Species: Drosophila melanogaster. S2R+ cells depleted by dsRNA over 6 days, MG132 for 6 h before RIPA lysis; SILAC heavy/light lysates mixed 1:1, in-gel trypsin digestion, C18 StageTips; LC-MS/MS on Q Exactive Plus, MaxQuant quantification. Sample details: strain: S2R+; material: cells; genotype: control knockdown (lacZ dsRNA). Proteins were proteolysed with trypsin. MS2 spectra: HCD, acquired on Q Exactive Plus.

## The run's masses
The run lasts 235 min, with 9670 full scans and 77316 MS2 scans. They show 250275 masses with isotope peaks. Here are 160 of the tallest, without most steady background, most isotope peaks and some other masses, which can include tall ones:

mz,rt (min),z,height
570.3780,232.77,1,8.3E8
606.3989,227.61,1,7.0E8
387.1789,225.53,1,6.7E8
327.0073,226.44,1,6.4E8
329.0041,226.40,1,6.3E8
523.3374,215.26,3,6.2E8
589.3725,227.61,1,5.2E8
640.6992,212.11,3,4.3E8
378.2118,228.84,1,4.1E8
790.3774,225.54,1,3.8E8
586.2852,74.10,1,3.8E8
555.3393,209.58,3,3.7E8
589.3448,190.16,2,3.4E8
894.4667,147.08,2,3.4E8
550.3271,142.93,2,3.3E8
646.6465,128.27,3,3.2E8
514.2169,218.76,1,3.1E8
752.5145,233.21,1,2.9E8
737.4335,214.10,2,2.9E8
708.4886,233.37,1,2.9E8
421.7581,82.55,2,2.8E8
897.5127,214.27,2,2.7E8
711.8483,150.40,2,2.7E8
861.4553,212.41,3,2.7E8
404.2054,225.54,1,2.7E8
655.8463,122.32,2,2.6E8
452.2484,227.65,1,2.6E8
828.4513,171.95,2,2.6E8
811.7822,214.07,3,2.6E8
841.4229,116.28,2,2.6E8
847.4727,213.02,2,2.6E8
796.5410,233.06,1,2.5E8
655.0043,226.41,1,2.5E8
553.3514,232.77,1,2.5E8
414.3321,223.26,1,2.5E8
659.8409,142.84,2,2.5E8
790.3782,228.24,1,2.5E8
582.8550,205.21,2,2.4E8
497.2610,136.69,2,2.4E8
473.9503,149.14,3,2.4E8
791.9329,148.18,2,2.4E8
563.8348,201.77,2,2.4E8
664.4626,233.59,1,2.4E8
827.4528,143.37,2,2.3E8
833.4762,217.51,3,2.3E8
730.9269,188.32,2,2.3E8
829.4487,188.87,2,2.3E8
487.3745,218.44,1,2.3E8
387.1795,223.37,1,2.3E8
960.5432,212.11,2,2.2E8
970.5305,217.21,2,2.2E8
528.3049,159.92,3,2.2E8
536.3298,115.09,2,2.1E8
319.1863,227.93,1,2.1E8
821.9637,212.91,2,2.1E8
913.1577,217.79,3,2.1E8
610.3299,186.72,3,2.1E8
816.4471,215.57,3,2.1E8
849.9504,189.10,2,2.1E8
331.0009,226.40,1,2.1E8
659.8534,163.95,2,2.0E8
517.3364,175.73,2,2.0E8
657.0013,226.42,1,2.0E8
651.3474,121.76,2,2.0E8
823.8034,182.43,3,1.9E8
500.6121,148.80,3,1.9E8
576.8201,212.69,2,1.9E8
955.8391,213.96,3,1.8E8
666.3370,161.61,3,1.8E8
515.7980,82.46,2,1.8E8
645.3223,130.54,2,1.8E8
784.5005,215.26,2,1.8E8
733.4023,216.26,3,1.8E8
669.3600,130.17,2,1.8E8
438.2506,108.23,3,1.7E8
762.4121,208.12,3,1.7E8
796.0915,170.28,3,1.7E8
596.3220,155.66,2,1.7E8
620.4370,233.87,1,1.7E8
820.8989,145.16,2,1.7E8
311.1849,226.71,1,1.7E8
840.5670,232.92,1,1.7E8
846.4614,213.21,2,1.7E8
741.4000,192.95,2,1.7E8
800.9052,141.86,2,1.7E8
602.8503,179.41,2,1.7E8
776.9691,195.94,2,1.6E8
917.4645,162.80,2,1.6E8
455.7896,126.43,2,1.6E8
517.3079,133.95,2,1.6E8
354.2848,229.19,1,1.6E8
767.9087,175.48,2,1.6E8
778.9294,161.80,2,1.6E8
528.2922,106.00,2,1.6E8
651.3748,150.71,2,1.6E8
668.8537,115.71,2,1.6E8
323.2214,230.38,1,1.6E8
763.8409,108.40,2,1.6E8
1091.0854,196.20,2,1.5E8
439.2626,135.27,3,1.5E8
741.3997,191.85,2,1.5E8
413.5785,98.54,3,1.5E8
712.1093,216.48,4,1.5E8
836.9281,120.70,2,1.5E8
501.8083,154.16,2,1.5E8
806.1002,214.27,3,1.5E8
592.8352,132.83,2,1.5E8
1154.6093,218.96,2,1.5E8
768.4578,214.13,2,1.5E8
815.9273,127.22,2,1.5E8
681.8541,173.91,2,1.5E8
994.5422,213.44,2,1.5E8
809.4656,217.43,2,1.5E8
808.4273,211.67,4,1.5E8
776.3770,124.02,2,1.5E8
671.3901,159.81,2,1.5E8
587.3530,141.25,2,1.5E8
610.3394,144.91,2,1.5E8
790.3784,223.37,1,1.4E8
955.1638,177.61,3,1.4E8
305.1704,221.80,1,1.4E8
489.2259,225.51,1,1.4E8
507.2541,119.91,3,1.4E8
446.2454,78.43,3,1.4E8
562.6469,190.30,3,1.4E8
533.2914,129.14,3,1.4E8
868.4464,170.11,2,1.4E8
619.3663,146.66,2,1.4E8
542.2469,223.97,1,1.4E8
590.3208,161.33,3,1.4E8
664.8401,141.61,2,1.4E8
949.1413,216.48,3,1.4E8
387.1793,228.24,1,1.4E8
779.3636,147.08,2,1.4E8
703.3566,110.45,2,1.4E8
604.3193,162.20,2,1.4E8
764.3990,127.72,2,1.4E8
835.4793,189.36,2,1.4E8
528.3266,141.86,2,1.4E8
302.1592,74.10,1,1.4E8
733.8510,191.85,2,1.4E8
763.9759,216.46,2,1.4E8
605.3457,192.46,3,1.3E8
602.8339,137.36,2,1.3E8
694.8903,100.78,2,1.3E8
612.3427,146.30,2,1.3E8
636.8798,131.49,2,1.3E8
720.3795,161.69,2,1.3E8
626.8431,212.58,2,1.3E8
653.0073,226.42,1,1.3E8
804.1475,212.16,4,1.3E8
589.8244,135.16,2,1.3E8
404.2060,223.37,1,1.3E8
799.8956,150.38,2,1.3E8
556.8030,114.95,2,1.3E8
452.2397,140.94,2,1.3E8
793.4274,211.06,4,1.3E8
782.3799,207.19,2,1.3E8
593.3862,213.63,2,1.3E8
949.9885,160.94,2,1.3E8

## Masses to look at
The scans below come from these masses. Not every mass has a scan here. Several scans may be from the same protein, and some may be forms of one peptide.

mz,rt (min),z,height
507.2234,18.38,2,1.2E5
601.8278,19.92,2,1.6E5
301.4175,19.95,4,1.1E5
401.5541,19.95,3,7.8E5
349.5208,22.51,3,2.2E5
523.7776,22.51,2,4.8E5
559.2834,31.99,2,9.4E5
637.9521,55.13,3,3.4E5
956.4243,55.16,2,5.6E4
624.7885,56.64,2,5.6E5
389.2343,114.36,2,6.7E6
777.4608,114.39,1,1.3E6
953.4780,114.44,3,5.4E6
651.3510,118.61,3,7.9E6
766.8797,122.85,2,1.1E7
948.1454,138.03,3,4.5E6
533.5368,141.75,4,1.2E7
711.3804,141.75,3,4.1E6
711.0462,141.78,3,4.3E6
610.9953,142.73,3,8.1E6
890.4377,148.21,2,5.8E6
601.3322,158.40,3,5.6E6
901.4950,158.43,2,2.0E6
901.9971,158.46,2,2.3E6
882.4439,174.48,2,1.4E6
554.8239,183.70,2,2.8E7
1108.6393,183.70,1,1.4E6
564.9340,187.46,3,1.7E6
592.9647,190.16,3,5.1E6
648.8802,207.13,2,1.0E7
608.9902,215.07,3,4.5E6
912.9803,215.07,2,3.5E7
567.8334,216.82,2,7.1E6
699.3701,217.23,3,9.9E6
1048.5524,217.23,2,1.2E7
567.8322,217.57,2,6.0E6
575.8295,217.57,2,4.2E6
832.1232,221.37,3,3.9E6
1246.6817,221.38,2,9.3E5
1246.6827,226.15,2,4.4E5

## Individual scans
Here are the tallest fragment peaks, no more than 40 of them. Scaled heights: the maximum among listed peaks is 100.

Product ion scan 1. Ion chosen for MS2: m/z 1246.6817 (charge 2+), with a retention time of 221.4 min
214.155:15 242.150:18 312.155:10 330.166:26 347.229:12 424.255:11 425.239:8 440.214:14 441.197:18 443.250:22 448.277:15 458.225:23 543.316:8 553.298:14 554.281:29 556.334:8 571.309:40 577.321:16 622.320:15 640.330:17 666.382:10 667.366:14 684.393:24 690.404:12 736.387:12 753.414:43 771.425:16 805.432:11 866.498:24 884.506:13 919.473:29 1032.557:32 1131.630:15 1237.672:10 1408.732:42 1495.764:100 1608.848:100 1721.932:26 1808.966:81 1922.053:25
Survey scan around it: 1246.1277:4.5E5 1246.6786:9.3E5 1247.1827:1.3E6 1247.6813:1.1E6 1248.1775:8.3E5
Fragment ions:
214.155	a2
242.150	b2
312.155	b3-NH3
330.166	internal ISE
347.229	y3
440.214	b4-H2O
441.197	b4-NH3
443.250	internal ISEL
448.277	y4
458.225	b4
543.316	a5
553.298	b5-H2O
554.281	b5-NH3
571.309	b5
577.321	y5
666.382	b6-H2O
667.366	b6-NH3
684.393	b6
690.404	y6
753.414	b7-H2O
771.425	b7
805.432	y7
866.498	b8-H2O
884.506	b8
919.473	y8
1032.557	y9
1131.630	y10
1237.672	precursor-H2O^2+
1408.732	y12
1495.764	y13
1608.848	y14
1721.932	y15
1808.966	y16
1922.053	y17
Best match: QISELISILSYNVLNDIETSLK
Conf.: very high, 99%
Runners-up: n/a

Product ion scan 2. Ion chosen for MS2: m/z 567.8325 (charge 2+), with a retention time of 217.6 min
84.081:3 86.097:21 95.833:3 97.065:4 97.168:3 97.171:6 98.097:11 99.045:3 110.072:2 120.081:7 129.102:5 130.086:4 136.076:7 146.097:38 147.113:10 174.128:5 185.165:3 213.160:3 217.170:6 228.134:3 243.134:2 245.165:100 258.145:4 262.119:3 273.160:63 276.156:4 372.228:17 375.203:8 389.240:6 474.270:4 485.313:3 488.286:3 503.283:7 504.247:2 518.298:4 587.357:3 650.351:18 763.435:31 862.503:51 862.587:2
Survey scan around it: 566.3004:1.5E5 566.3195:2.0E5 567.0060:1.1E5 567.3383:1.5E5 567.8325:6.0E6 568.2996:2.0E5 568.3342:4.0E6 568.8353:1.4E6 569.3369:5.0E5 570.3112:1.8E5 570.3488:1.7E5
Fragment ions:
84.081	K-NH3 immonium
86.097	L/I immonium
98.097	a1
120.081	F immonium
129.102	y1-H2O
130.086	y1-NH3
147.113	y1
185.165	internal VI-CO
213.160	internal VI
228.134	internal NL
243.134	internal LE
245.165	a2
258.145	y2-H2O
262.119	internal FN
273.160	b2
276.156	y2
372.228	b3
375.203	internal IFN
389.240	y3
474.270	internal VIFN
485.313	b4
488.286	internal IFNL
503.283	y4
504.247	internal FNLE
650.351	y5
763.435	y6
862.503	y7
Best match: (+26)-VFVIFNLEK
Conf.: moderate, 65%
Runners-up: n/a

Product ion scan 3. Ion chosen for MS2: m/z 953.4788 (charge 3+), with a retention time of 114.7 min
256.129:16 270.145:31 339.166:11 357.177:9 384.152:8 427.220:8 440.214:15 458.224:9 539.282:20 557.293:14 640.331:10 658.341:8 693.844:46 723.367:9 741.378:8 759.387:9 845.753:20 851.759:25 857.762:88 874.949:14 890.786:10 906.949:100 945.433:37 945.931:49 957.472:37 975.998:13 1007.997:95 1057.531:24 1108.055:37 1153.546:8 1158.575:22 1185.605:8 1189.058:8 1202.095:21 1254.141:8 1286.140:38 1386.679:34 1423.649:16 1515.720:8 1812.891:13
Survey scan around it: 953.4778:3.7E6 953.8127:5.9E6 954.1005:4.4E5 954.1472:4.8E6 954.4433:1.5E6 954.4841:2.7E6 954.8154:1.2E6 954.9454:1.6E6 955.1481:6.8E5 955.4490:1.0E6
Fragment ions:
256.129	internal PAS
270.145	b3-H2O
357.177	internal PAST
427.220	internal PSIE
458.224	internal PASTT
557.293	internal PASTTV
693.844	y13^2+
857.762	y25^3+
874.949	y17-CH4SO^2+
890.786	y26^3+
906.949	y17^2+
957.472	y18^2+
975.998	y19-CH4SO^2+
1007.997	y19^2+
1057.531	y20^2+
1108.055	y21^2+
1158.575	y22^2+
1202.095	y23^2+
1254.141	y25-CH4SO^2+
1286.140	y25^2+
1386.679	y13
1515.720	y14
1812.891	y17
Best match: STVPASTTVTTPSIEPHTM(ox)ATTASNLAR
Conf.: high, 90%
Runners-up: n/a

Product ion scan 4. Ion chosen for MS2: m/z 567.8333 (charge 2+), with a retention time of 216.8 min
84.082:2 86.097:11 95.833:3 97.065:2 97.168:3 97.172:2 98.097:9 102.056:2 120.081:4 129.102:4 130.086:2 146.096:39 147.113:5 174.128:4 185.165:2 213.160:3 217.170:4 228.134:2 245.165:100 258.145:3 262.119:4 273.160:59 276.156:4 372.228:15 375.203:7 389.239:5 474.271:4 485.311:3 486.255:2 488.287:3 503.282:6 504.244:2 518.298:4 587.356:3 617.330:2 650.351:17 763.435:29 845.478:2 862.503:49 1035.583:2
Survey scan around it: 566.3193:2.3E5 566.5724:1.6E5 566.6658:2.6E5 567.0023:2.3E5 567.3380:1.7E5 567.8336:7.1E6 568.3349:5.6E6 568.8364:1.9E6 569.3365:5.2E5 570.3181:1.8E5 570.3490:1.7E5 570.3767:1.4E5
Fragment ions: none
Best match: not identified

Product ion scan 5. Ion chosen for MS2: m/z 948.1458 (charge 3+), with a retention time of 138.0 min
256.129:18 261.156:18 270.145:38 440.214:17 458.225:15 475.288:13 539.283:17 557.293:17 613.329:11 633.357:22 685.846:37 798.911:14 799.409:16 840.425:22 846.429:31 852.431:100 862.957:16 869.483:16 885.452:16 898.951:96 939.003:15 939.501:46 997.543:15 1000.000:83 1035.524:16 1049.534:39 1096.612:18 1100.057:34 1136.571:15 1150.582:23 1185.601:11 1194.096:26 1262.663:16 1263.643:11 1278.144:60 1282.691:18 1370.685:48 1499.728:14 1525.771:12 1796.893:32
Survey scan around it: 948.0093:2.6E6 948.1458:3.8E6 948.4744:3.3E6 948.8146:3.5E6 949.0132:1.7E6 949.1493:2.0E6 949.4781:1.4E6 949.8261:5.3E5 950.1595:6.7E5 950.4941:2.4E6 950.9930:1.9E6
Compared with scan 3, this peptide measures about 16.00 Da lighter. Shifted by that mass, divided by the ion's charge: that scan's y13 to 1370.685, y13^2+ to 685.846, y14 to 1499.728, y17 to 1796.893, y17^2+ to 898.951.
Fragment ions:
256.129	internal PAS
270.145	b3-H2O
458.225	internal PASTT
557.293	internal PASTTV
685.846	y13^2+
852.431	y25^3+
885.452	y26^3+
898.951	y17^2+
1000.000	y19^2+
1035.524	y10
1049.534	y20^2+
1100.057	y21^2+
1136.571	y11
1150.582	y22^2+
1194.096	y23^2+
1278.144	y25^2+
1370.685	y13
1499.728	y14
1796.893	y17
Best match: STVPASTTVTTPSIEPHTMATTASNLAR
Conf.: high, 90%
Runners-up: n/a
Probably co-isolated: GLKANEWVQHVSATLGGK (2+), giving y3 261.156, y5 475.288, b6 613.329, y7 633.357, b7 799.409, y9 869.483, y10 997.543, y11 1096.612, b11 1262.663, y12 1282.691, y14 1525.771

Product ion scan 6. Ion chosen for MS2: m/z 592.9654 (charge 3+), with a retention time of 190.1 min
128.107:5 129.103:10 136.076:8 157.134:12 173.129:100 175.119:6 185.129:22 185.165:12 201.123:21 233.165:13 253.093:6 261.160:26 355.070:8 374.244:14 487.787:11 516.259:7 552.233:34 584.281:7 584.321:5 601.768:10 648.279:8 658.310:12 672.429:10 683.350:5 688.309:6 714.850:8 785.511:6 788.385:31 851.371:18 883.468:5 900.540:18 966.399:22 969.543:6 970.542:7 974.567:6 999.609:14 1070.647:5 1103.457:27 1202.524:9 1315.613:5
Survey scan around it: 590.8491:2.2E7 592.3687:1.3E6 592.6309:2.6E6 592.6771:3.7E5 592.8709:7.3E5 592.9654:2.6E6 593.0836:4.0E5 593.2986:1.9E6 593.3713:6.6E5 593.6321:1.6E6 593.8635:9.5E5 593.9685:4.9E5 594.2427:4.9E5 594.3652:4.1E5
Fragment ions:
136.076	Y immonium
173.129	a2
175.119	y1
201.123	b2
233.165	internal FL-CO
253.093	internal HD
261.160	internal FL
374.244	internal FLL
516.259	y3
552.233	y8^2+
601.768	y9^2+
658.310	y10^2+
688.309	y5
714.850	y11^2+
788.385	y12^2+
851.371	y6
966.399	y7
1103.457	y8
1202.524	y9
1315.613	y10
Best match: TVFLLVHDYGDC(nem)LR via the M+1 peak
Conf.: high, 90%
Runners-up: n/a

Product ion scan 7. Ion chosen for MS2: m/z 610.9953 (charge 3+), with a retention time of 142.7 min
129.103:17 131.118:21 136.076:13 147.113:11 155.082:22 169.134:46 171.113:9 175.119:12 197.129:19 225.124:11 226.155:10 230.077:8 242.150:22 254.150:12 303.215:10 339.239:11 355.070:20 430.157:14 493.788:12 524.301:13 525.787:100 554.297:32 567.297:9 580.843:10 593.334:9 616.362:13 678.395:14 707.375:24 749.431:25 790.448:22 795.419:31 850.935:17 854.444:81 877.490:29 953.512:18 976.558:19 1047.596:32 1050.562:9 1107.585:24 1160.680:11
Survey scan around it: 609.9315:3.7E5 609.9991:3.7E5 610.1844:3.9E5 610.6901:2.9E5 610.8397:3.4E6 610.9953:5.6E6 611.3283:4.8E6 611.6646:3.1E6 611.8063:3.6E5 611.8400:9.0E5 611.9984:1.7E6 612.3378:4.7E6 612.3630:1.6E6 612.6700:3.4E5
Fragment ions:
175.119	y1
225.124	b2-NH3
242.150	b2
303.215	y2
430.157	internal NDEA
524.301	y9^2+
580.843	y10^2+
616.362	y11^2+
678.395	y5
749.431	y6
795.419	y14^2+
850.935	y15-NH3^2+
877.490	y7
976.558	y8
1047.596	y9
1160.680	y10
Best match: IQNDEAIAVQAFVEKR
Conf.: very high, 99%
Runners-up: n/a
Probably co-isolated: IGPVFNIM(ox)SVK (2+), giving y1 147.113, b2 171.113, y5 593.334, y6 707.375, y7 854.444, y8 953.512, y9 1050.562, y10 1107.585

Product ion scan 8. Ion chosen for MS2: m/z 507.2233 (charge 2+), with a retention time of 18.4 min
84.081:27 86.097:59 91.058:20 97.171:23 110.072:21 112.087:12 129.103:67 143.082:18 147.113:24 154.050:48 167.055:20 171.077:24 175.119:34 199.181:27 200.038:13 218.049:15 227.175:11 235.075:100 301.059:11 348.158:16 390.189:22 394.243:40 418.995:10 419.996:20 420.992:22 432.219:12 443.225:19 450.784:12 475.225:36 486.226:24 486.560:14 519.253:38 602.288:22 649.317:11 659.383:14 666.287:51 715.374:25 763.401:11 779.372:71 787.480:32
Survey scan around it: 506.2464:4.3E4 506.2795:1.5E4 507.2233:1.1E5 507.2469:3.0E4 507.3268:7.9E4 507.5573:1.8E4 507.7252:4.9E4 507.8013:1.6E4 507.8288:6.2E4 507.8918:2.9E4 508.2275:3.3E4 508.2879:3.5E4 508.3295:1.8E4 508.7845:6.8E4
Fragment ions:
86.097	L/I immonium
112.087	R-NH3 immonium
171.077	b2-CH4SO
175.119	y1
235.075	b2
348.158	b3
390.189	y7^2+
432.219	y4
475.225	precursor-CH4SO^2+
519.253	y5
602.288	y6-CH4SO
666.287	y6
715.374	y7-CH4SO
779.372	y7
Best match: SM(ox)IM(ox)SGAER
Conf.: very high, 99%
Runners-up: n/a

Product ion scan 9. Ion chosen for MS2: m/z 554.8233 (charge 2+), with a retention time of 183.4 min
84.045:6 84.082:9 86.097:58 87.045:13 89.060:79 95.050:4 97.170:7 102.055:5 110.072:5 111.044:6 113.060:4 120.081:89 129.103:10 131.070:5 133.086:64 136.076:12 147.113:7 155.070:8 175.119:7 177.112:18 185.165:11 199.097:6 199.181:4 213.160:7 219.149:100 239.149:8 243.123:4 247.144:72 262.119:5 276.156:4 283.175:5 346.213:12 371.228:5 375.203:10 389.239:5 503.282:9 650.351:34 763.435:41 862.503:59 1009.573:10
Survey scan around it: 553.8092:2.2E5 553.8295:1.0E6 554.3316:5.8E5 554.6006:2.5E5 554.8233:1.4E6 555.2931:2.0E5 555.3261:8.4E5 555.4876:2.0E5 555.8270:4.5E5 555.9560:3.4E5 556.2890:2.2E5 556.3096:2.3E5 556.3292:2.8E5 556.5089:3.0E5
Fragment ions:
84.045	E-H2O immonium
84.082	K-NH3 immonium
86.097	L/I immonium
102.055	E immonium
120.081	F immonium
129.103	y1-H2O
147.113	y1
185.165	internal VI-CO
213.160	internal VI
219.149	a2
247.144	b2
262.119	internal FN
276.156	y2
346.213	b3
371.228	y3-H2O
375.203	internal IFN
389.239	y3
503.282	y4
650.351	y5
763.435	y6
862.503	y7
1009.573	y8
Best match: VFVIFNLEK
Conf.: very high, 99%
Runners-up: n/a

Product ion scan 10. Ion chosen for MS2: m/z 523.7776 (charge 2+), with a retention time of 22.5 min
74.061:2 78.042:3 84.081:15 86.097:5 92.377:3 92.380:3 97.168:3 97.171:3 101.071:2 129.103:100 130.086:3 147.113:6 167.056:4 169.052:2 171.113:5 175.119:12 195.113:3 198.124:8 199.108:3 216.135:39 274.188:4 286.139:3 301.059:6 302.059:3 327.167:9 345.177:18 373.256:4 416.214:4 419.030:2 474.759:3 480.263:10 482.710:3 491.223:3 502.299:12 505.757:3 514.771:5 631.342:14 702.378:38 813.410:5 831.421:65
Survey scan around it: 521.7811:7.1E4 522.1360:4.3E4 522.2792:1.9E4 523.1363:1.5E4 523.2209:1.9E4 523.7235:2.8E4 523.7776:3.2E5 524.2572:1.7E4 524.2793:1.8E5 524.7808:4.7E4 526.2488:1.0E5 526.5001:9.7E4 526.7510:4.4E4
Fragment ions:
84.081	K-NH3 immonium
175.119	y1
198.124	b2-H2O
199.108	b2-NH3
216.135	b2
274.188	y2
327.167	b3-H2O
345.177	b3
373.256	y3
416.214	b4
480.263	y8^2+
502.299	y4
514.771	precursor-H2O^2+
631.342	y5
702.378	y6
813.410	y7-H2O
831.421	y7
Best match: SKEAEEVVR
Conf.: very high, 99%
Runners-up: n/a

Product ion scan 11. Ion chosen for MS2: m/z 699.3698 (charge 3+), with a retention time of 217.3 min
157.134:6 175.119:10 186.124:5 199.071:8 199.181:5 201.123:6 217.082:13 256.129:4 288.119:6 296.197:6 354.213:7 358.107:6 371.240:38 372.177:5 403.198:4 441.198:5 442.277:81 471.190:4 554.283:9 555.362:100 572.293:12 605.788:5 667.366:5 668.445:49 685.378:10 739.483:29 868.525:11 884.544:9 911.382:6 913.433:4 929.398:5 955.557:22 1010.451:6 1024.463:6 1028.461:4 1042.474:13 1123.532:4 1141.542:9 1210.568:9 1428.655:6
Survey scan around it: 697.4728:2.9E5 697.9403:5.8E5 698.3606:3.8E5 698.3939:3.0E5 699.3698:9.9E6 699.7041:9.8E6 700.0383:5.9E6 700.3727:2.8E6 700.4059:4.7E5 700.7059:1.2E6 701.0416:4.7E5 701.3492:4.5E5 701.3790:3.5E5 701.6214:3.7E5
Fragment ions:
175.119	y1
186.124	y3^2+
199.071	internal SE-H2O
201.123	b2
217.082	internal SE
288.119	internal SEA
296.197	b3-H2O
354.213	y3-NH3
358.107	internal C(nem)E
371.240	y3
372.177	internal IEE
442.277	y4
471.190	internal ELC(nem)
554.283	b5-H2O
555.362	y5
572.293	b5
667.366	b6-H2O
668.445	y6
685.378	b6
739.483	y7
868.525	y8
913.433	b7
955.557	y9
1024.463	b8-H2O
1042.474	b8
1123.532	b9-H2O
1141.542	b9
1210.568	b10-H2O
1428.655	b12
Best match: ISIEELC(nem)EVSEALIAPVR
Conf.: very high, 99%
Runners-up: n/a

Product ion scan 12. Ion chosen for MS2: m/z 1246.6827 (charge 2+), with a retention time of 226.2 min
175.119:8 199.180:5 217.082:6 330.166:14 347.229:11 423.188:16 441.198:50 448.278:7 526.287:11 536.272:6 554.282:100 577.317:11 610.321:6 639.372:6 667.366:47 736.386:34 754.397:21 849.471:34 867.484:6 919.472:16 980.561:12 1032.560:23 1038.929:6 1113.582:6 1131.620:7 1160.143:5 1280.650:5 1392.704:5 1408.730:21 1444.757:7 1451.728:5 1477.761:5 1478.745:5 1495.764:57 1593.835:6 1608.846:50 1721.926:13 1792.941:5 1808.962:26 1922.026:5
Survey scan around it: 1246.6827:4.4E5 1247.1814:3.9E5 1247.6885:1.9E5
The same precursor as scan 1, but 5 min later. Recurring here: that scan's y9, y10, y12, y13, y14, y15, y16 and y17.
Fragment ions:
217.082	internal SE
330.166	internal ISE
347.229	y3
441.198	b4-NH3
448.278	y4
554.282	b5-NH3
577.317	y5
667.366	b6-NH3
754.397	b7-NH3
867.484	b8-NH3
919.472	y8
980.561	b9-NH3
1032.560	y9
1131.620	y10
1408.730	y12
1477.761	y13-H2O
1478.745	y13-NH3
1495.764	y13
1608.846	y14
1721.926	y15
1808.962	y16
1922.026	y17
Best match: QISELISILSYNVLNDIETSLK
Conf.: very high, 99%
Runners-up: n/a

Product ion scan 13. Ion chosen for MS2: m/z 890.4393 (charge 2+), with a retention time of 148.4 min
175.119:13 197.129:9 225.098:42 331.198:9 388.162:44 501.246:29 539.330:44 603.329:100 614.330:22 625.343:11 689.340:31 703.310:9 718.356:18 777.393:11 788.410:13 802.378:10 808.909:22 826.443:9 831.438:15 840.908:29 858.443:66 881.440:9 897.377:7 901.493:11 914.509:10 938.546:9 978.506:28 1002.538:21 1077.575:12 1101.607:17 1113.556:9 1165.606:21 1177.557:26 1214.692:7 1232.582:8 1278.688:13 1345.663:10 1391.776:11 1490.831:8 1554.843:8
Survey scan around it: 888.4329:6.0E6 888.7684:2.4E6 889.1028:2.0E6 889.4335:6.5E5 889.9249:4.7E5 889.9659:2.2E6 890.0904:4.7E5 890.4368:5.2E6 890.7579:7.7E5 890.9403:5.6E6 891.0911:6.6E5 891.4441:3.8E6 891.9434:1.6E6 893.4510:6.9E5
Fragment ions:
175.119	y1
197.129	b2
539.330	y5-CH4SO
603.329	y5
703.310	b7
718.356	y6
802.378	b8
808.909	y15-CH4SO^2+
831.438	y7
840.908	y15^2+
858.443	precursor-CH4SO^2+
881.440	precursor-H2O^2+
914.509	y8-CH4SO
978.506	y8
1077.575	y9
1113.556	b11-CH4SO
1177.557	b11
Best match: VPTGSNM(ox)VFIDPM(ox)ALR
Conf.: very high, 99%
Runners-up: n/a

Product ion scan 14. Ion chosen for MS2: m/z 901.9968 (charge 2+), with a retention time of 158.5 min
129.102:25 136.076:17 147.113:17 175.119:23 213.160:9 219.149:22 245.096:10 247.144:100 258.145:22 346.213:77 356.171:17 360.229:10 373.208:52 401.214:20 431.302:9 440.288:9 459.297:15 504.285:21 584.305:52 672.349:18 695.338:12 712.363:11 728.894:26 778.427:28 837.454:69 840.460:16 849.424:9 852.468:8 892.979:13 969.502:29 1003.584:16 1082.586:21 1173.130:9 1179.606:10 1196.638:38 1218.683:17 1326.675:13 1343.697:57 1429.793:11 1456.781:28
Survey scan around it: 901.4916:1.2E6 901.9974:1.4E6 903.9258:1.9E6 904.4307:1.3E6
Fragment ions:
129.102	y1-H2O
147.113	y1
213.160	internal VI
219.149	a2
247.144	b2
258.145	y2-H2O
346.213	b3
360.229	internal FVI
373.208	y3
431.302	a4
459.297	b4
584.305	y5
672.349	y11^2+
695.338	y6-NH3
712.363	y6
728.894	y12^2+
778.427	y13^2+
840.460	y7
892.979	precursor-NH3^2+
969.502	y8
1082.586	y9
1179.606	y10-NH3
1196.638	y10
1218.683	b10
1326.675	y11-NH3
1343.697	y11
1429.793	b12
1456.781	y12
Best match: VFVIFNLEKQPNPEK via the M+1 peak
Conf.: very high, 99%
Runners-up: n/a

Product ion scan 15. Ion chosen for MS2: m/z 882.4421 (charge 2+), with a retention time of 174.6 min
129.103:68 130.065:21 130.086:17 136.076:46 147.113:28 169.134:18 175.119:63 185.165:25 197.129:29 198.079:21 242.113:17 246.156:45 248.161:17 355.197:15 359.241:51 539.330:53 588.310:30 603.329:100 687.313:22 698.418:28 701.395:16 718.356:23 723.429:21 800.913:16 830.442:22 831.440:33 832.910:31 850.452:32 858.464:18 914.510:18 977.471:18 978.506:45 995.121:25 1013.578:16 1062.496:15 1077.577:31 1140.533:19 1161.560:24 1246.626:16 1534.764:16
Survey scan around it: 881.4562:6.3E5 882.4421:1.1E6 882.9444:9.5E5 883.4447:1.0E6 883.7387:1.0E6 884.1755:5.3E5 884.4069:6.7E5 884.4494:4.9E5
Against scan 13, the neutral mass is about 15.99 Da lighter. Shared peaks include that scan's b2, y1, y5, y6, y7, y8 and y9. Moved by the same mass, divided by the ion's charge: that scan's b7 to 687.313, b11 to 1161.560, y15^2+ to 832.910.
Fragment ions:
169.134	a2
175.119	y1
197.129	b2
355.197	b4
359.241	y3
539.330	y5-CH4SO
603.329	y5
687.313	b7
718.356	y6
800.913	y15-CH4SO^2+
831.440	y7
832.910	y15^2+
914.510	y8-CH4SO
978.506	y8
1013.578	y9-CH4SO
1077.577	y9
1161.560	b11
Best match: VPTGSNMVFIDPM(ox)ALR
Conf.: very high, 99%
Runners-up: n/a
Probably co-isolated: VLDEEM(ox)KEAFNNAYM(ox)ELGGLGER (3+), giving y6 588.310, y7 701.395, y8 830.442, y9 977.471, y10 1140.533

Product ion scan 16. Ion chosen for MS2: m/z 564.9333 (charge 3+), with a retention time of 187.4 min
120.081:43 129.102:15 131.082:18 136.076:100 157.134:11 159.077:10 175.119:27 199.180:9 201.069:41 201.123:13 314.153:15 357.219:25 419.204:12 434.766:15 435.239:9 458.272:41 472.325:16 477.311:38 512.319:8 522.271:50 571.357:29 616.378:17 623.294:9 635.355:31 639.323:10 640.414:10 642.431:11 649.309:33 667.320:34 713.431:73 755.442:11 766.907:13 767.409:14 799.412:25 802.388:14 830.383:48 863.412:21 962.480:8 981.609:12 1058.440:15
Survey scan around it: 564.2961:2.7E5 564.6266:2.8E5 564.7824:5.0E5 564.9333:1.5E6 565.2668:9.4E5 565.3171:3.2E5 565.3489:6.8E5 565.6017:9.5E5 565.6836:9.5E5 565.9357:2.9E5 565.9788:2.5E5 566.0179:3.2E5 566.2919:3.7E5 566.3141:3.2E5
Fragment ions:
120.081	F immonium
136.076	Y immonium
175.119	y1
201.123	internal LS
419.204	b3
435.239	y3
458.272	y4-CH4SO
522.271	y4
571.357	y5-CH4SO
635.355	y5
639.323	a5
649.309	b5-H2O
667.320	b5
799.412	y6-CH4SO
802.388	a6
830.383	b6
863.412	y6
962.480	y7-CH4SO
1058.440	b7
Best match: RDFFTYC(nem)LSLM(ox)R
Conf.: very high, 99%
Runners-up: n/a
Probably co-isolated: RLELKDLLPTVLQR (3+), giving b4 512.319, y5 616.378, b5 640.414, y6 713.431, b6 755.442, b8 981.609

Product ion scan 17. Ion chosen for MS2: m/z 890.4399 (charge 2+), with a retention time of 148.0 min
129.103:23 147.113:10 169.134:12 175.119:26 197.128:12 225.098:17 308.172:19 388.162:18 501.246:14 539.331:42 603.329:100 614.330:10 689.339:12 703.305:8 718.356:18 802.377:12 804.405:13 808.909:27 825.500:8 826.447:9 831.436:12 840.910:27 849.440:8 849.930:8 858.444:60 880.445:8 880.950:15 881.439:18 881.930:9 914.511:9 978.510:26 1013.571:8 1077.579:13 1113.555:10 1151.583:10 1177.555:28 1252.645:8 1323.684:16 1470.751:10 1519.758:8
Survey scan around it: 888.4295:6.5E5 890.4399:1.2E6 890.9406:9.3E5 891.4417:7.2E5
The same precursor as scan 13 and at about the same time. Shared peaks include that scan's b11, y1, y5, y6, y7, y8, y9 and y15^2+.
Fragment ions:
169.134	a2
175.119	y1
197.128	b2
539.331	y5-CH4SO
603.329	y5
703.305	b7
718.356	y6
802.377	b8
808.909	y15-CH4SO^2+
831.436	y7
840.910	y15^2+
858.444	precursor-CH4SO^2+
881.439	precursor-H2O^2+
881.930	precursor-NH3^2+
914.511	y8-CH4SO
978.510	y8
1077.579	y9
1113.555	b11-CH4SO
1177.555	b11
1519.758	y14-CH4SO
Best match: VPTGSNM(ox)VFIDPM(ox)ALR
Conf.: very high, 99%
Runners-up: n/a

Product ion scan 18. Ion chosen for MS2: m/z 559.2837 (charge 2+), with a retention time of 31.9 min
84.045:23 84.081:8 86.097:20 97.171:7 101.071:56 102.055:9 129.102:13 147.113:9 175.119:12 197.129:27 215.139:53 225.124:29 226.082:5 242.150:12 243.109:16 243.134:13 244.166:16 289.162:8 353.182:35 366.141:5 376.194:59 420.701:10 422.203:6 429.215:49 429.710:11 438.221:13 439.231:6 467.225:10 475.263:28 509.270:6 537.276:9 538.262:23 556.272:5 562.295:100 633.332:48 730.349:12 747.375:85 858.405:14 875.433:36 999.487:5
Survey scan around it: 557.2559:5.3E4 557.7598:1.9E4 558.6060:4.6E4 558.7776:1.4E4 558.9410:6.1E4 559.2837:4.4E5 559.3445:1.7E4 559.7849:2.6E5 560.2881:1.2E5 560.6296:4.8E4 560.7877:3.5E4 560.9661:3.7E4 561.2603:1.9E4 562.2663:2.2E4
Fragment ions:
84.045	E-H2O immonium
86.097	L/I immonium
101.071	Q immonium
102.055	a1
175.119	y1
215.139	a2
225.124	b2-H2O
242.150	internal LQ
243.109	internal QN
243.134	b2
289.162	y2
353.182	b3-H2O
376.194	y3
429.215	y8-H2O^2+
429.710	y8-NH3^2+
438.221	y8^2+
467.225	b4-H2O
475.263	y4
538.262	b5-H2O
556.272	b5
562.295	y5
633.332	y6
730.349	y7-NH3
747.375	y7
858.405	y8-NH3
875.433	y8
Best match: ELQNASVSNR
Conf.: very high, 99%
Runners-up: n/a

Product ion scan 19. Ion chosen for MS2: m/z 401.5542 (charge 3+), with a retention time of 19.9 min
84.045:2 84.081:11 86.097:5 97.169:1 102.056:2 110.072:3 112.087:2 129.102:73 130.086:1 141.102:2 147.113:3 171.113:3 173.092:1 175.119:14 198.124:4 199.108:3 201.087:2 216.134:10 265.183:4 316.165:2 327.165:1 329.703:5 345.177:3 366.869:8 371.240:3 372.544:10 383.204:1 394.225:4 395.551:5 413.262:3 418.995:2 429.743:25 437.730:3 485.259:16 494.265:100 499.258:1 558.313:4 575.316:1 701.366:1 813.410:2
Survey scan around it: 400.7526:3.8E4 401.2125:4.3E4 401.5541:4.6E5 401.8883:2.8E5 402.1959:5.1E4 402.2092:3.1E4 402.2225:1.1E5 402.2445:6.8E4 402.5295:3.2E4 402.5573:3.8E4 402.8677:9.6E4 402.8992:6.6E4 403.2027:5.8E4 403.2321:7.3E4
Relative to scan 10, the neutral mass is about 156.10 Da heavier. Recurring here: scan 10's b2, b3 and y1. Shifted by that mass, divided by the ion's charge: scan 10's y8^2+ to 558.313 (y9^2+ here).
Fragment ions:
84.045	E-H2O immonium
84.081	K-NH3 immonium
102.056	E immonium
112.087	R-NH3 immonium
173.092	b3^2+
175.119	y1
198.124	b2-H2O
199.108	b2-NH3
201.087	internal EA
216.134	b2
265.183	y4^2+
327.165	b3-H2O
329.703	y5^2+
345.177	b3
372.544	y9^3+
394.225	y6^2+
395.551	precursor-H2O^3+
413.262	y3-NH3
429.743	y7^2+
485.259	y8-H2O^2+
494.265	y8^2+
558.313	y9^2+
Best match: SKEAEEVVRR
Conf.: very high, 99%
Runners-up: n/a

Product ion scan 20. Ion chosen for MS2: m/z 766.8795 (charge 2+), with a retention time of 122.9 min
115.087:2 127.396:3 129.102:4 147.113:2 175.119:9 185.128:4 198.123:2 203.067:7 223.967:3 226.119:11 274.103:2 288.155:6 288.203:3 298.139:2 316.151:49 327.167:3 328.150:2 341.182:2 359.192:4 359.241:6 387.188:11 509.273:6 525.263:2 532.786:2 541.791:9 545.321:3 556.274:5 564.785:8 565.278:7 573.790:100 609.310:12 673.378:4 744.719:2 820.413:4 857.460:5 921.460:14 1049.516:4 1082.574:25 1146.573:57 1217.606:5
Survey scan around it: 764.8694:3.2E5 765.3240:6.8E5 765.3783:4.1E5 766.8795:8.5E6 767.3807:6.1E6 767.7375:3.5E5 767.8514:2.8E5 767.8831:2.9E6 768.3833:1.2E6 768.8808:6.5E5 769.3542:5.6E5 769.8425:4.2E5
Fragment ions:
175.119	y1
185.128	internal LA
198.123	internal PQ-CO
203.067	b2
226.119	internal PQ
288.155	a3
288.203	y2
298.139	b3-H2O
316.151	b3
327.167	internal PQT
359.192	a4
359.241	y3
387.188	b4
525.263	y8^2+
541.791	y9-CH4SO^2+
545.321	y4
564.785	y9-H2O^2+
565.278	y9-NH3^2+
573.790	y9^2+
609.310	y10^2+
673.378	y5
820.413	y6
857.460	y7-CH4SO
921.460	y7
1049.516	y8
1082.574	y9-CH4SO
1146.573	y9
1217.606	y10
Best match: SDLAPQTM(ox)QWAIR
Conf.: very high, 99%
Runners-up: n/a

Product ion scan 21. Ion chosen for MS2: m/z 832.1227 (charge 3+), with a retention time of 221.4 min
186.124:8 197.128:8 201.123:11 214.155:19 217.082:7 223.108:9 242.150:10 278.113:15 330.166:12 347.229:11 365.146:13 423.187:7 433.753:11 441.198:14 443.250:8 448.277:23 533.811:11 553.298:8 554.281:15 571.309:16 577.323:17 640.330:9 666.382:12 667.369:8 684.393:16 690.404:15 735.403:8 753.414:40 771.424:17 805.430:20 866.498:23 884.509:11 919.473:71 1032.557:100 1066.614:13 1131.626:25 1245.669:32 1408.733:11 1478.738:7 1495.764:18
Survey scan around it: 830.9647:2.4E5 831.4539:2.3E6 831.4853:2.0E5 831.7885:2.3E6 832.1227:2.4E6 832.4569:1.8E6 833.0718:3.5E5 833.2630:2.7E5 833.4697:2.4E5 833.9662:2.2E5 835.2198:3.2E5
Fragment ions:
201.123	internal IS
214.155	a2
217.082	internal SE
242.150	b2
278.113	internal YN
330.166	internal ISE
347.229	y3
365.146	internal SYN
441.198	b4-NH3
443.250	internal ISEL
448.277	y4
553.298	b5-H2O
554.281	b5-NH3
571.309	b5
577.323	y5
666.382	b6-H2O
667.369	b6-NH3
684.393	b6
690.404	y6
753.414	b7-H2O
771.424	b7
805.430	y7
866.498	b8-H2O
884.509	b8
919.473	y8
1032.557	y9
1066.614	b10-H2O
1131.626	y10
1245.669	y11
1408.733	y12
1478.738	y13-NH3
1495.764	y13
Best match: QISELISILSYNVLNDIETSLK via the M+2 peak
Conf.: very high, 99%
Runners-up: n/a

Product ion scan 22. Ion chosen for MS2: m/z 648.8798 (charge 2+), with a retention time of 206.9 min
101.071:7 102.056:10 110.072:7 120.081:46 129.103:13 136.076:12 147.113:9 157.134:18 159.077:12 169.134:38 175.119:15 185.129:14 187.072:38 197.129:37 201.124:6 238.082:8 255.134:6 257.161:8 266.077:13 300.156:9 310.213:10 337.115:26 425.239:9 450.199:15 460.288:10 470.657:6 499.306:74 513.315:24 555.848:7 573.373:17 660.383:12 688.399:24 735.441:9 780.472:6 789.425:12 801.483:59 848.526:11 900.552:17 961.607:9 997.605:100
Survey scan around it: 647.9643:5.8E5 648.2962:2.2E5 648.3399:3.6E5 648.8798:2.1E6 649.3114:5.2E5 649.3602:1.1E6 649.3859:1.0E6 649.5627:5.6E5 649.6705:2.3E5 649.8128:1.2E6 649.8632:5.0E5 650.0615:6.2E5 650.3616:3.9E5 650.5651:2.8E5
Fragment ions:
157.134	internal AL-CO
159.077	a2
169.134	internal PV-CO
175.119	y1
185.129	internal AL
187.072	b2
197.129	internal PV
300.156	b3
310.213	internal LPV
425.239	internal PVLD
460.288	y4
499.306	y9^2+
555.848	y10^2+
573.373	y5
688.399	y6
801.483	y7
900.552	y8
997.605	y9
Best match: DALPVLDITALR
Conf.: very high, 99%
Runners-up: n/a

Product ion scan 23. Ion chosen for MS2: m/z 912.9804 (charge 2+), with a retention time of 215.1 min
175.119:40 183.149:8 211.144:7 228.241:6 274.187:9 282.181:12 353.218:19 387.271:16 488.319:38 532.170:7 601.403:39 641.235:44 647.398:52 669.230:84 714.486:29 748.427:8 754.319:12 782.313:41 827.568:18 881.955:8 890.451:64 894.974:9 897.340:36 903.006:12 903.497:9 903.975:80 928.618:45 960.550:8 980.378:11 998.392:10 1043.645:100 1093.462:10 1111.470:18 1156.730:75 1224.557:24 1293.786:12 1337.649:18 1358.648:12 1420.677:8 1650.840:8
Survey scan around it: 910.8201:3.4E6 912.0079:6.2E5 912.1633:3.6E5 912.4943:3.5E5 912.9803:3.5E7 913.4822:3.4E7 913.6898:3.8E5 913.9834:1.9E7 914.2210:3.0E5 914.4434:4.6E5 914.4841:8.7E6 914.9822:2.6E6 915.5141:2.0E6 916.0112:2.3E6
Fragment ions:
175.119	y1
274.187	y2
387.271	y3
488.319	y4
532.170	b4
601.403	y5
641.235	a5
647.398	y11^2+
669.230	b5
714.486	y6
748.427	y13^2+
754.319	a6
782.313	b6
827.568	y7
897.340	b7
903.975	precursor-H2O^2+
928.618	y8
980.378	b8-H2O
998.392	b8
1043.645	y9
1093.462	b9-H2O
1111.470	b9
1156.730	y10
1224.557	b10
1293.786	y11
1337.649	b11
1420.677	b12-H2O
1650.840	b14
Best match: C(nem)TSDHLDTLLLTLVR
Conf.: very high, 99%
Runners-up: n/a

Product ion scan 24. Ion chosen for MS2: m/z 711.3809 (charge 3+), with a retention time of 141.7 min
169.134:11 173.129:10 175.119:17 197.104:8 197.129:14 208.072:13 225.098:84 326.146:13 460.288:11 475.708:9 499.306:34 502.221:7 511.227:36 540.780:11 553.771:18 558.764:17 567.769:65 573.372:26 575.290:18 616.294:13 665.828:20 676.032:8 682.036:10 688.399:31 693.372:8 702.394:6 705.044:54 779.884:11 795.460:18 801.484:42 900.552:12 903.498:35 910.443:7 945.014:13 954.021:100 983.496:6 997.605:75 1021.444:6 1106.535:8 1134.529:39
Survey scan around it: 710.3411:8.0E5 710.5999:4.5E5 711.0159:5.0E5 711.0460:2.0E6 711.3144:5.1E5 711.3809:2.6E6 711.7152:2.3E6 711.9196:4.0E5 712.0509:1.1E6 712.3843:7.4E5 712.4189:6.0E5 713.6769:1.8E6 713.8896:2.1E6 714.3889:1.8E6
Fragment ions:
169.134	internal PV-CO
175.119	y1
197.104	a2
197.129	internal PV
225.098	b2
326.146	b3
460.288	y4
475.708	b8^2+
499.306	y9^2+
502.221	b9-H2O^2+
511.227	b9^2+
558.764	b10-H2O^2+
567.769	b10^2+
573.372	y5
616.294	b11^2+
665.828	b12^2+
682.036	y18^3+
688.399	y6
705.044	precursor-H2O^3+
779.884	b14^2+
795.460	y14^2+
801.484	y7
900.552	y8
903.498	y16^2+
945.014	y17-H2O^2+
954.021	y17^2+
997.605	y9
1021.444	b9
1106.535	a10
1134.529	b10
Best match: SHTSEHRDALPVLDITALR via the M+1 peak
Conf.: very high, 99%
Runners-up: n/a

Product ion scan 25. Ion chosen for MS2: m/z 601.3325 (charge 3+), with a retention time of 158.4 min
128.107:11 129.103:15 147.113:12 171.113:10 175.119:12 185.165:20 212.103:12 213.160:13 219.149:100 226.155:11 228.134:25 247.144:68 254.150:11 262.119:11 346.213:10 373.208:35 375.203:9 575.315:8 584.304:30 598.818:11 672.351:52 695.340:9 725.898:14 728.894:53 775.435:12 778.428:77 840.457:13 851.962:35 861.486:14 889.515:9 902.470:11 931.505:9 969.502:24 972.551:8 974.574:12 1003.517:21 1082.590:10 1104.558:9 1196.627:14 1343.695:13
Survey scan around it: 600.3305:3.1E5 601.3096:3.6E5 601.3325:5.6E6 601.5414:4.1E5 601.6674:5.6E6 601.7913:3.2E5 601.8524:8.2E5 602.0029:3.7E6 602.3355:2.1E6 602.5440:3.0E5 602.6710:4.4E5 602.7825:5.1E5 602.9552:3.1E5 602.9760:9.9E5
Compared with scan 9, this peptide measures about 693.34 Da heavier. Recurring here: scan 9's b2, b3 and y1. Moved by the same mass: scan 9's y2 to 969.502 (y8 here), y3 to 1082.590 (y9 here), y4 to 1196.627 (y10 here), y5 to 1343.695 (y11 here).
Fragment ions:
129.103	y1-H2O
147.113	y1
185.165	internal VI-CO
212.103	internal PN
213.160	internal VI
219.149	a2
228.134	internal NL
247.144	b2
262.119	internal FN
346.213	b3
373.208	y3
375.203	internal IFN
584.304	y5
598.818	y10^2+
672.351	y11^2+
695.340	y6-NH3
728.894	y12^2+
778.428	y13^2+
840.457	y7
851.962	y14^2+
969.502	y8
1082.590	y9
1196.627	y10
1343.695	y11
Best match: VFVIFNLEKQPNPEK
Conf.: very high, 99%
Runners-up: n/a

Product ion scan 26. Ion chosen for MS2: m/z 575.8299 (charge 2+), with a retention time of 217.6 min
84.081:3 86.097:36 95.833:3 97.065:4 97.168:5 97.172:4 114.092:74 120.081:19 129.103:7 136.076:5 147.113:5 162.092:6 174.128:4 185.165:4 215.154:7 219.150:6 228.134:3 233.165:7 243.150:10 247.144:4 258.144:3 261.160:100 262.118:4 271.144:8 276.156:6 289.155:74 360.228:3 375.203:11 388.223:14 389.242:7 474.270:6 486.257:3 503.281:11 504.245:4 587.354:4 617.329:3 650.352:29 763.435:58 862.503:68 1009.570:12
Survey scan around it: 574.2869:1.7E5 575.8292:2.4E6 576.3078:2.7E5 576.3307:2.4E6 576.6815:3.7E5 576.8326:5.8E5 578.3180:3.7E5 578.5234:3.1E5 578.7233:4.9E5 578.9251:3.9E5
Against scan 9, the neutral mass is about 42.01 Da heavier. Recurring here: that scan's y1, y2, y3, y4, y5, y6, y7 and y8. Shifted by that mass: that scan's b2 to 289.155, b3 to 388.223.
Fragment ions:
84.081	K-NH3 immonium
86.097	L/I immonium
114.092	a1
120.081	F immonium
129.103	y1-H2O
147.113	y1
219.150	internal FV-CO
228.134	internal NL
247.144	internal FV
258.144	y2-H2O
261.160	a2
262.118	internal FN
271.144	b2-H2O
276.156	y2
289.155	b2
360.228	a3
375.203	internal IFN
388.223	b3
389.242	y3
474.270	internal VIFN
486.257	y4-NH3
503.281	y4
504.245	internal FNLE
650.352	y5
763.435	y6
862.503	y7
1009.570	y8
Best match: (ac)-VFVIFNLEK
Conf.: high, 85%
Runners-up: n/a

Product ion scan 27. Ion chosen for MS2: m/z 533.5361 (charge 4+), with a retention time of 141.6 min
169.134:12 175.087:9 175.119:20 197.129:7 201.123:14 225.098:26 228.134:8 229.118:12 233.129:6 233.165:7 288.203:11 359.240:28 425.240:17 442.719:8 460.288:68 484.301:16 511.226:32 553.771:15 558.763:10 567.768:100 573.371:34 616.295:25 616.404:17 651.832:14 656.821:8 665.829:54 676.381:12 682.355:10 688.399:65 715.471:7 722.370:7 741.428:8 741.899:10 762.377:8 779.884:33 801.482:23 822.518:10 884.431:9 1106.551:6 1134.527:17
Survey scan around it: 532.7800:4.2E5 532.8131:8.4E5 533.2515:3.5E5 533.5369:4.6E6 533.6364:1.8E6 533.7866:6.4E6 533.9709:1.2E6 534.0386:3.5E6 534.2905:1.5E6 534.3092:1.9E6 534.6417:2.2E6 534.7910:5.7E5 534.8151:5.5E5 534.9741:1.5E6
Relative to scan 22, the neutral mass is about 834.37 Da heavier. Recurring here: scan 22's y1, y4, y5, y6 and y7. Shifted by that mass: that scan's b3 to 1134.527 (b10 here).
Fragment ions:
169.134	internal PV-CO
175.119	y1
197.129	internal PV
201.123	internal LD-CO
225.098	b2
229.118	internal LD
288.203	y2
359.240	y3
425.240	internal PVLD
460.288	y4
511.226	b9^2+
558.763	b10-H2O^2+
567.768	b10^2+
573.371	y5
616.295	b11^2+
656.821	b12-H2O^2+
665.829	b12^2+
688.399	y6
722.370	b13^2+
779.884	b14^2+
801.482	y7
1134.527	b10
Best match: SHTSEHRDALPVLDITALR
Conf.: very high, 99%
Runners-up: n/a

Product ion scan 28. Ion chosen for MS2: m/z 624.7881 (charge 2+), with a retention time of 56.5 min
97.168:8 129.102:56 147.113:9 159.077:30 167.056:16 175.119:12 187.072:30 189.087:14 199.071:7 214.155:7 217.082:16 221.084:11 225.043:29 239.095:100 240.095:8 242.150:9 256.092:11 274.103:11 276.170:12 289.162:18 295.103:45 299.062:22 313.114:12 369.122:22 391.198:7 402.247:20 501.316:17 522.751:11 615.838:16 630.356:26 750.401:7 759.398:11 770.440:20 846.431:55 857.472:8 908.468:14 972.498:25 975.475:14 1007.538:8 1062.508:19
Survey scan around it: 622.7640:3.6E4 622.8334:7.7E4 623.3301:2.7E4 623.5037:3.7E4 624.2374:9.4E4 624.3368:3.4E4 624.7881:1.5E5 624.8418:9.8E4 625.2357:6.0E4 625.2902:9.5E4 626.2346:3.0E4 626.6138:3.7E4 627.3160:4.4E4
Fragment ions:
159.077	a2
175.119	y1
187.072	b2
256.092	b3-H2O
274.103	b3
289.162	y2
402.247	y3
501.316	y4
522.751	y9-H2O^2+
630.356	y5
759.398	y6
846.431	y7
975.475	y8
1062.508	y9
Best match: DASESEEVINR
Conf.: very high, 99%
Runners-up: n/a

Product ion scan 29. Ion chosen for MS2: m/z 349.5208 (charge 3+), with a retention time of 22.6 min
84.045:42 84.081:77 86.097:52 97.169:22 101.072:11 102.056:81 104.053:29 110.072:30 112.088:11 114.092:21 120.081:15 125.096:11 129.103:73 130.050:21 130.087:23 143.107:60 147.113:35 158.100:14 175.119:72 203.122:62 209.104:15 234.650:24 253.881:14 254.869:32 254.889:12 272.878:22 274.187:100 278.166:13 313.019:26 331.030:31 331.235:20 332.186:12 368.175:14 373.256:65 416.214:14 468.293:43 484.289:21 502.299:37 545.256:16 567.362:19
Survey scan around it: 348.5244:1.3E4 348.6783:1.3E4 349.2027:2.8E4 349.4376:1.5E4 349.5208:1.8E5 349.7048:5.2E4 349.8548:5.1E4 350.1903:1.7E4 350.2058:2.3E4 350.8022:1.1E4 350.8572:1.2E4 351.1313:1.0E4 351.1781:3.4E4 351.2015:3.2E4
Same neutral mass as scan 10, in a different charge state and at about the same time. The peaks in common include that scan's b4, y1, y2, y3 and y4.
Fragment ions:
84.045	E-H2O immonium
84.081	K-NH3 immonium
102.056	E immonium
112.088	R-NH3 immonium
175.119	y1
274.187	y2
373.256	y3
416.214	b4
484.289	y4-H2O
502.299	y4
545.256	b5
Best match: SKEAEEVVR
Conf.: very high, 99%
Runners-up: n/a

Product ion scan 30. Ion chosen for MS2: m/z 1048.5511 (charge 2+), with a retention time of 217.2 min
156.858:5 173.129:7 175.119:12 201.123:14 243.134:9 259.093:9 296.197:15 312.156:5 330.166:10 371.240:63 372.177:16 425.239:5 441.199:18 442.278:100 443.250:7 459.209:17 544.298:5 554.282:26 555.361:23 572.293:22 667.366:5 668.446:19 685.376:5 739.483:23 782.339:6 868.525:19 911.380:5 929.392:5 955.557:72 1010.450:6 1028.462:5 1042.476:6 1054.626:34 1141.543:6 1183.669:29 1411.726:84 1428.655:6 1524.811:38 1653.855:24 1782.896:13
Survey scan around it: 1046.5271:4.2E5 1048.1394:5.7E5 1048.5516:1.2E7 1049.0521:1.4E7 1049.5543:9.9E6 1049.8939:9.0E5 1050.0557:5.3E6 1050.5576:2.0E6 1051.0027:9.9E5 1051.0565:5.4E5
The same neutral mass as scan 11, in a different charge state and at about the same time. Shared peaks include that scan's y1, y3, y4, y5, y6, y7, y8 and y9.
Fragment ions:
173.129	a2
175.119	y1
201.123	b2
243.134	internal IE
259.093	internal EE
296.197	b3-H2O
312.156	internal SIE-H2O
330.166	internal SIE
371.240	y3
372.177	internal IEE
425.239	b4-H2O
442.278	y4
443.250	b4
459.209	internal SIEE
544.298	a5
554.282	b5-H2O
555.361	y5
572.293	b5
667.366	b6-H2O
668.446	y6
685.376	b6
739.483	y7
868.525	y8
955.557	y9
1042.476	b8
1054.626	y10
1141.543	b9
1183.669	y11
1411.726	y12
1428.655	b12
1524.811	y13
1653.855	y14
1782.896	y15
Best match: ISIEELC(nem)EVSEALIAPVR
Conf.: very high, 99%
Runners-up: n/a

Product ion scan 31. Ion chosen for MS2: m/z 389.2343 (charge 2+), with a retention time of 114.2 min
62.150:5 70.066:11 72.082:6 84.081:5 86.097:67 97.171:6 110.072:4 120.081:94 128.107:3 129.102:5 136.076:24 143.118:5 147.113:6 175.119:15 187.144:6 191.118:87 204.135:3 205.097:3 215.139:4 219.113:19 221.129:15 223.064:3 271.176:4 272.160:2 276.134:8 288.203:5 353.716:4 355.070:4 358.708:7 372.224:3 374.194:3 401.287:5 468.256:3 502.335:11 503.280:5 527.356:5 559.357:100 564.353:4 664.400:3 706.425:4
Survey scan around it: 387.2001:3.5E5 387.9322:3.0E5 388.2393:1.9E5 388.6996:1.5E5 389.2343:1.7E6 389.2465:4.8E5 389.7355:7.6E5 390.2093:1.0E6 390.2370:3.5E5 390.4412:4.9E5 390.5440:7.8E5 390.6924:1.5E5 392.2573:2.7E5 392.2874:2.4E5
Fragment ions:
86.097	L/I immonium
120.081	F immonium
175.119	y1
187.144	internal IT-CO
191.118	a2
205.097	internal FG
215.139	internal IT
219.113	b2
271.176	y2-NH3
272.160	internal GIT
276.134	b3
288.203	y2
353.716	y6^2+
372.224	y3-NH3
502.335	y4
559.357	y5
706.425	y6
Best match: AFGITIR
Conf.: very high, 98%
Runners-up: n/a

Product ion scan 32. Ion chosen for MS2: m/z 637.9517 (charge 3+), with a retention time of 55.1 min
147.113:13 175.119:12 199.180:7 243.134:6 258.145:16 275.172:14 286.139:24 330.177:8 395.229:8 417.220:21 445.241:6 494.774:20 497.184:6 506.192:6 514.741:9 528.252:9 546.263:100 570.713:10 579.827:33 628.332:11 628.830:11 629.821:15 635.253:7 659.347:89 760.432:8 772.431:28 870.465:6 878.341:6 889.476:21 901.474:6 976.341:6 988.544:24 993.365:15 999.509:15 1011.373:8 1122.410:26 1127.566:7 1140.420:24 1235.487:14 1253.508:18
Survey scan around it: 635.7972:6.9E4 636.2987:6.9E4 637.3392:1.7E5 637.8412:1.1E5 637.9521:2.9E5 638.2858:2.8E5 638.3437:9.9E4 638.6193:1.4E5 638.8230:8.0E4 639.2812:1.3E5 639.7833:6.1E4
Fragment ions:
175.119	y1
243.134	internal EL
330.177	y5^2+
417.220	y3
497.184	b9-H2O^2+
506.192	b9^2+
528.252	y4-H2O
546.263	y4
570.713	b10^2+
635.253	b6-H2O
659.347	y5
772.431	y6
878.341	b8-H2O
901.474	y7
993.365	b9-H2O
1011.373	b9
1122.410	b10-H2O
1140.420	b10
1235.487	b11-H2O
1253.508	b11
Best match: EANSHNQDDELIENQR
Conf.: high, 90%
Runners-up: n/a
Probably co-isolated: DGIVETRVEQK (2+), giving y1 147.113, y2 275.172, b3 286.139, y6 760.432, b8 870.465, y7 889.476, y8 988.544, b9 999.509, b10 1127.566

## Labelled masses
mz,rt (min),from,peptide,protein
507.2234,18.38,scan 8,SM(ox)IM(ox)SGAER,hyd
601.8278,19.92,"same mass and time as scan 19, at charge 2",SKEAEEVVRR,hyd
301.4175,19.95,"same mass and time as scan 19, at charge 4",SKEAEEVVRR,hyd
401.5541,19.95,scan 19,SKEAEEVVRR,hyd
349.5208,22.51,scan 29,SKEAEEVVR,hyd
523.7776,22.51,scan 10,SKEAEEVVR,hyd
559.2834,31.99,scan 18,ELQNASVSNR,hyd
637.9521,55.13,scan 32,EANSHNQDDELIENQR,hyd
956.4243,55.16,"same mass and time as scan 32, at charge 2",EANSHNQDDELIENQR,hyd
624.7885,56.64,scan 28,DASESEEVINR,hyd
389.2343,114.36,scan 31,AFGITIR,hyd
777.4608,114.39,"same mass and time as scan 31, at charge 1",AFGITIR,hyd
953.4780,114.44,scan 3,STVPASTTVTTPSIEPHTM(ox)ATTASNLAR,hyd
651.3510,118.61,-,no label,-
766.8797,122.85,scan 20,SDLAPQTM(ox)QWAIR,hyd
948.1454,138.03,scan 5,STVPASTTVTTPSIEPHTMATTASNLAR,hyd
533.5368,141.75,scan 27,SHTSEHRDALPVLDITALR,hyd
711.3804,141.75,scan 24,SHTSEHRDALPVLDITALR via the M+1 peak,hyd
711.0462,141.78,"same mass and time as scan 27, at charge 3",SHTSEHRDALPVLDITALR,hyd
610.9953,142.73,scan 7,IQNDEAIAVQAFVEKR,hyd
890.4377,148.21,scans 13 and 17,VPTGSNM(ox)VFIDPM(ox)ALR,hyd
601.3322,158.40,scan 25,VFVIFNLEKQPNPEK,hyd
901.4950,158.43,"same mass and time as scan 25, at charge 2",VFVIFNLEKQPNPEK,hyd
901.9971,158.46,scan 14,VFVIFNLEKQPNPEK via the M+1 peak,hyd
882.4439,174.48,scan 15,VPTGSNMVFIDPM(ox)ALR,hyd
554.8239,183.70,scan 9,VFVIFNLEK,hyd
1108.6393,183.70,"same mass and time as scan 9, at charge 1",VFVIFNLEK,hyd
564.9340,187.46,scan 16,RDFFTYC(nem)LSLM(ox)R,hyd
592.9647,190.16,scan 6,TVFLLVHDYGDC(nem)LR via the M+1 peak,garz
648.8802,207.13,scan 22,DALPVLDITALR,hyd
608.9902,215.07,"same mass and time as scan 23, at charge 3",C(nem)TSDHLDTLLLTLVR,hyd
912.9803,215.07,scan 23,C(nem)TSDHLDTLLLTLVR,hyd
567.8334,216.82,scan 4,no label,-
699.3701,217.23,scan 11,ISIEELC(nem)EVSEALIAPVR,hyd
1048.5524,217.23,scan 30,ISIEELC(nem)EVSEALIAPVR,hyd
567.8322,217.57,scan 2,(+26)-VFVIFNLEK (uncertain),"hyd, if the peptide is right"
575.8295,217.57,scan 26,(ac)-VFVIFNLEK,hyd
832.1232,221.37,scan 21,QISELISILSYNVLNDIETSLK via the M+2 peak,hyd
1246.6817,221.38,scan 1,QISELISILSYNVLNDIETSLK,hyd
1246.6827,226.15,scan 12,QISELISILSYNVLNDIETSLK,hyd

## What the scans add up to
- Scans 1, 3, 5, 7, 8, 9, 10, 11, 12, 13, 14, 15, 16, 17, 18, 19, 20, 21, 22, 23, 24, 25, 26, 27, 28, 29, 30, 31 and 32: 19 peptides of E3 ubiquitin-protein ligase hyd (hyd, P51592). These scans cover residues 1397-1405, 1448-1482, 1490-1504, 1528-1545, 1615-1641, 1741-1753, 1764-1779, 1781-1853 and 1923-1953 of its 2885 residues. Scan 2 may belong here too.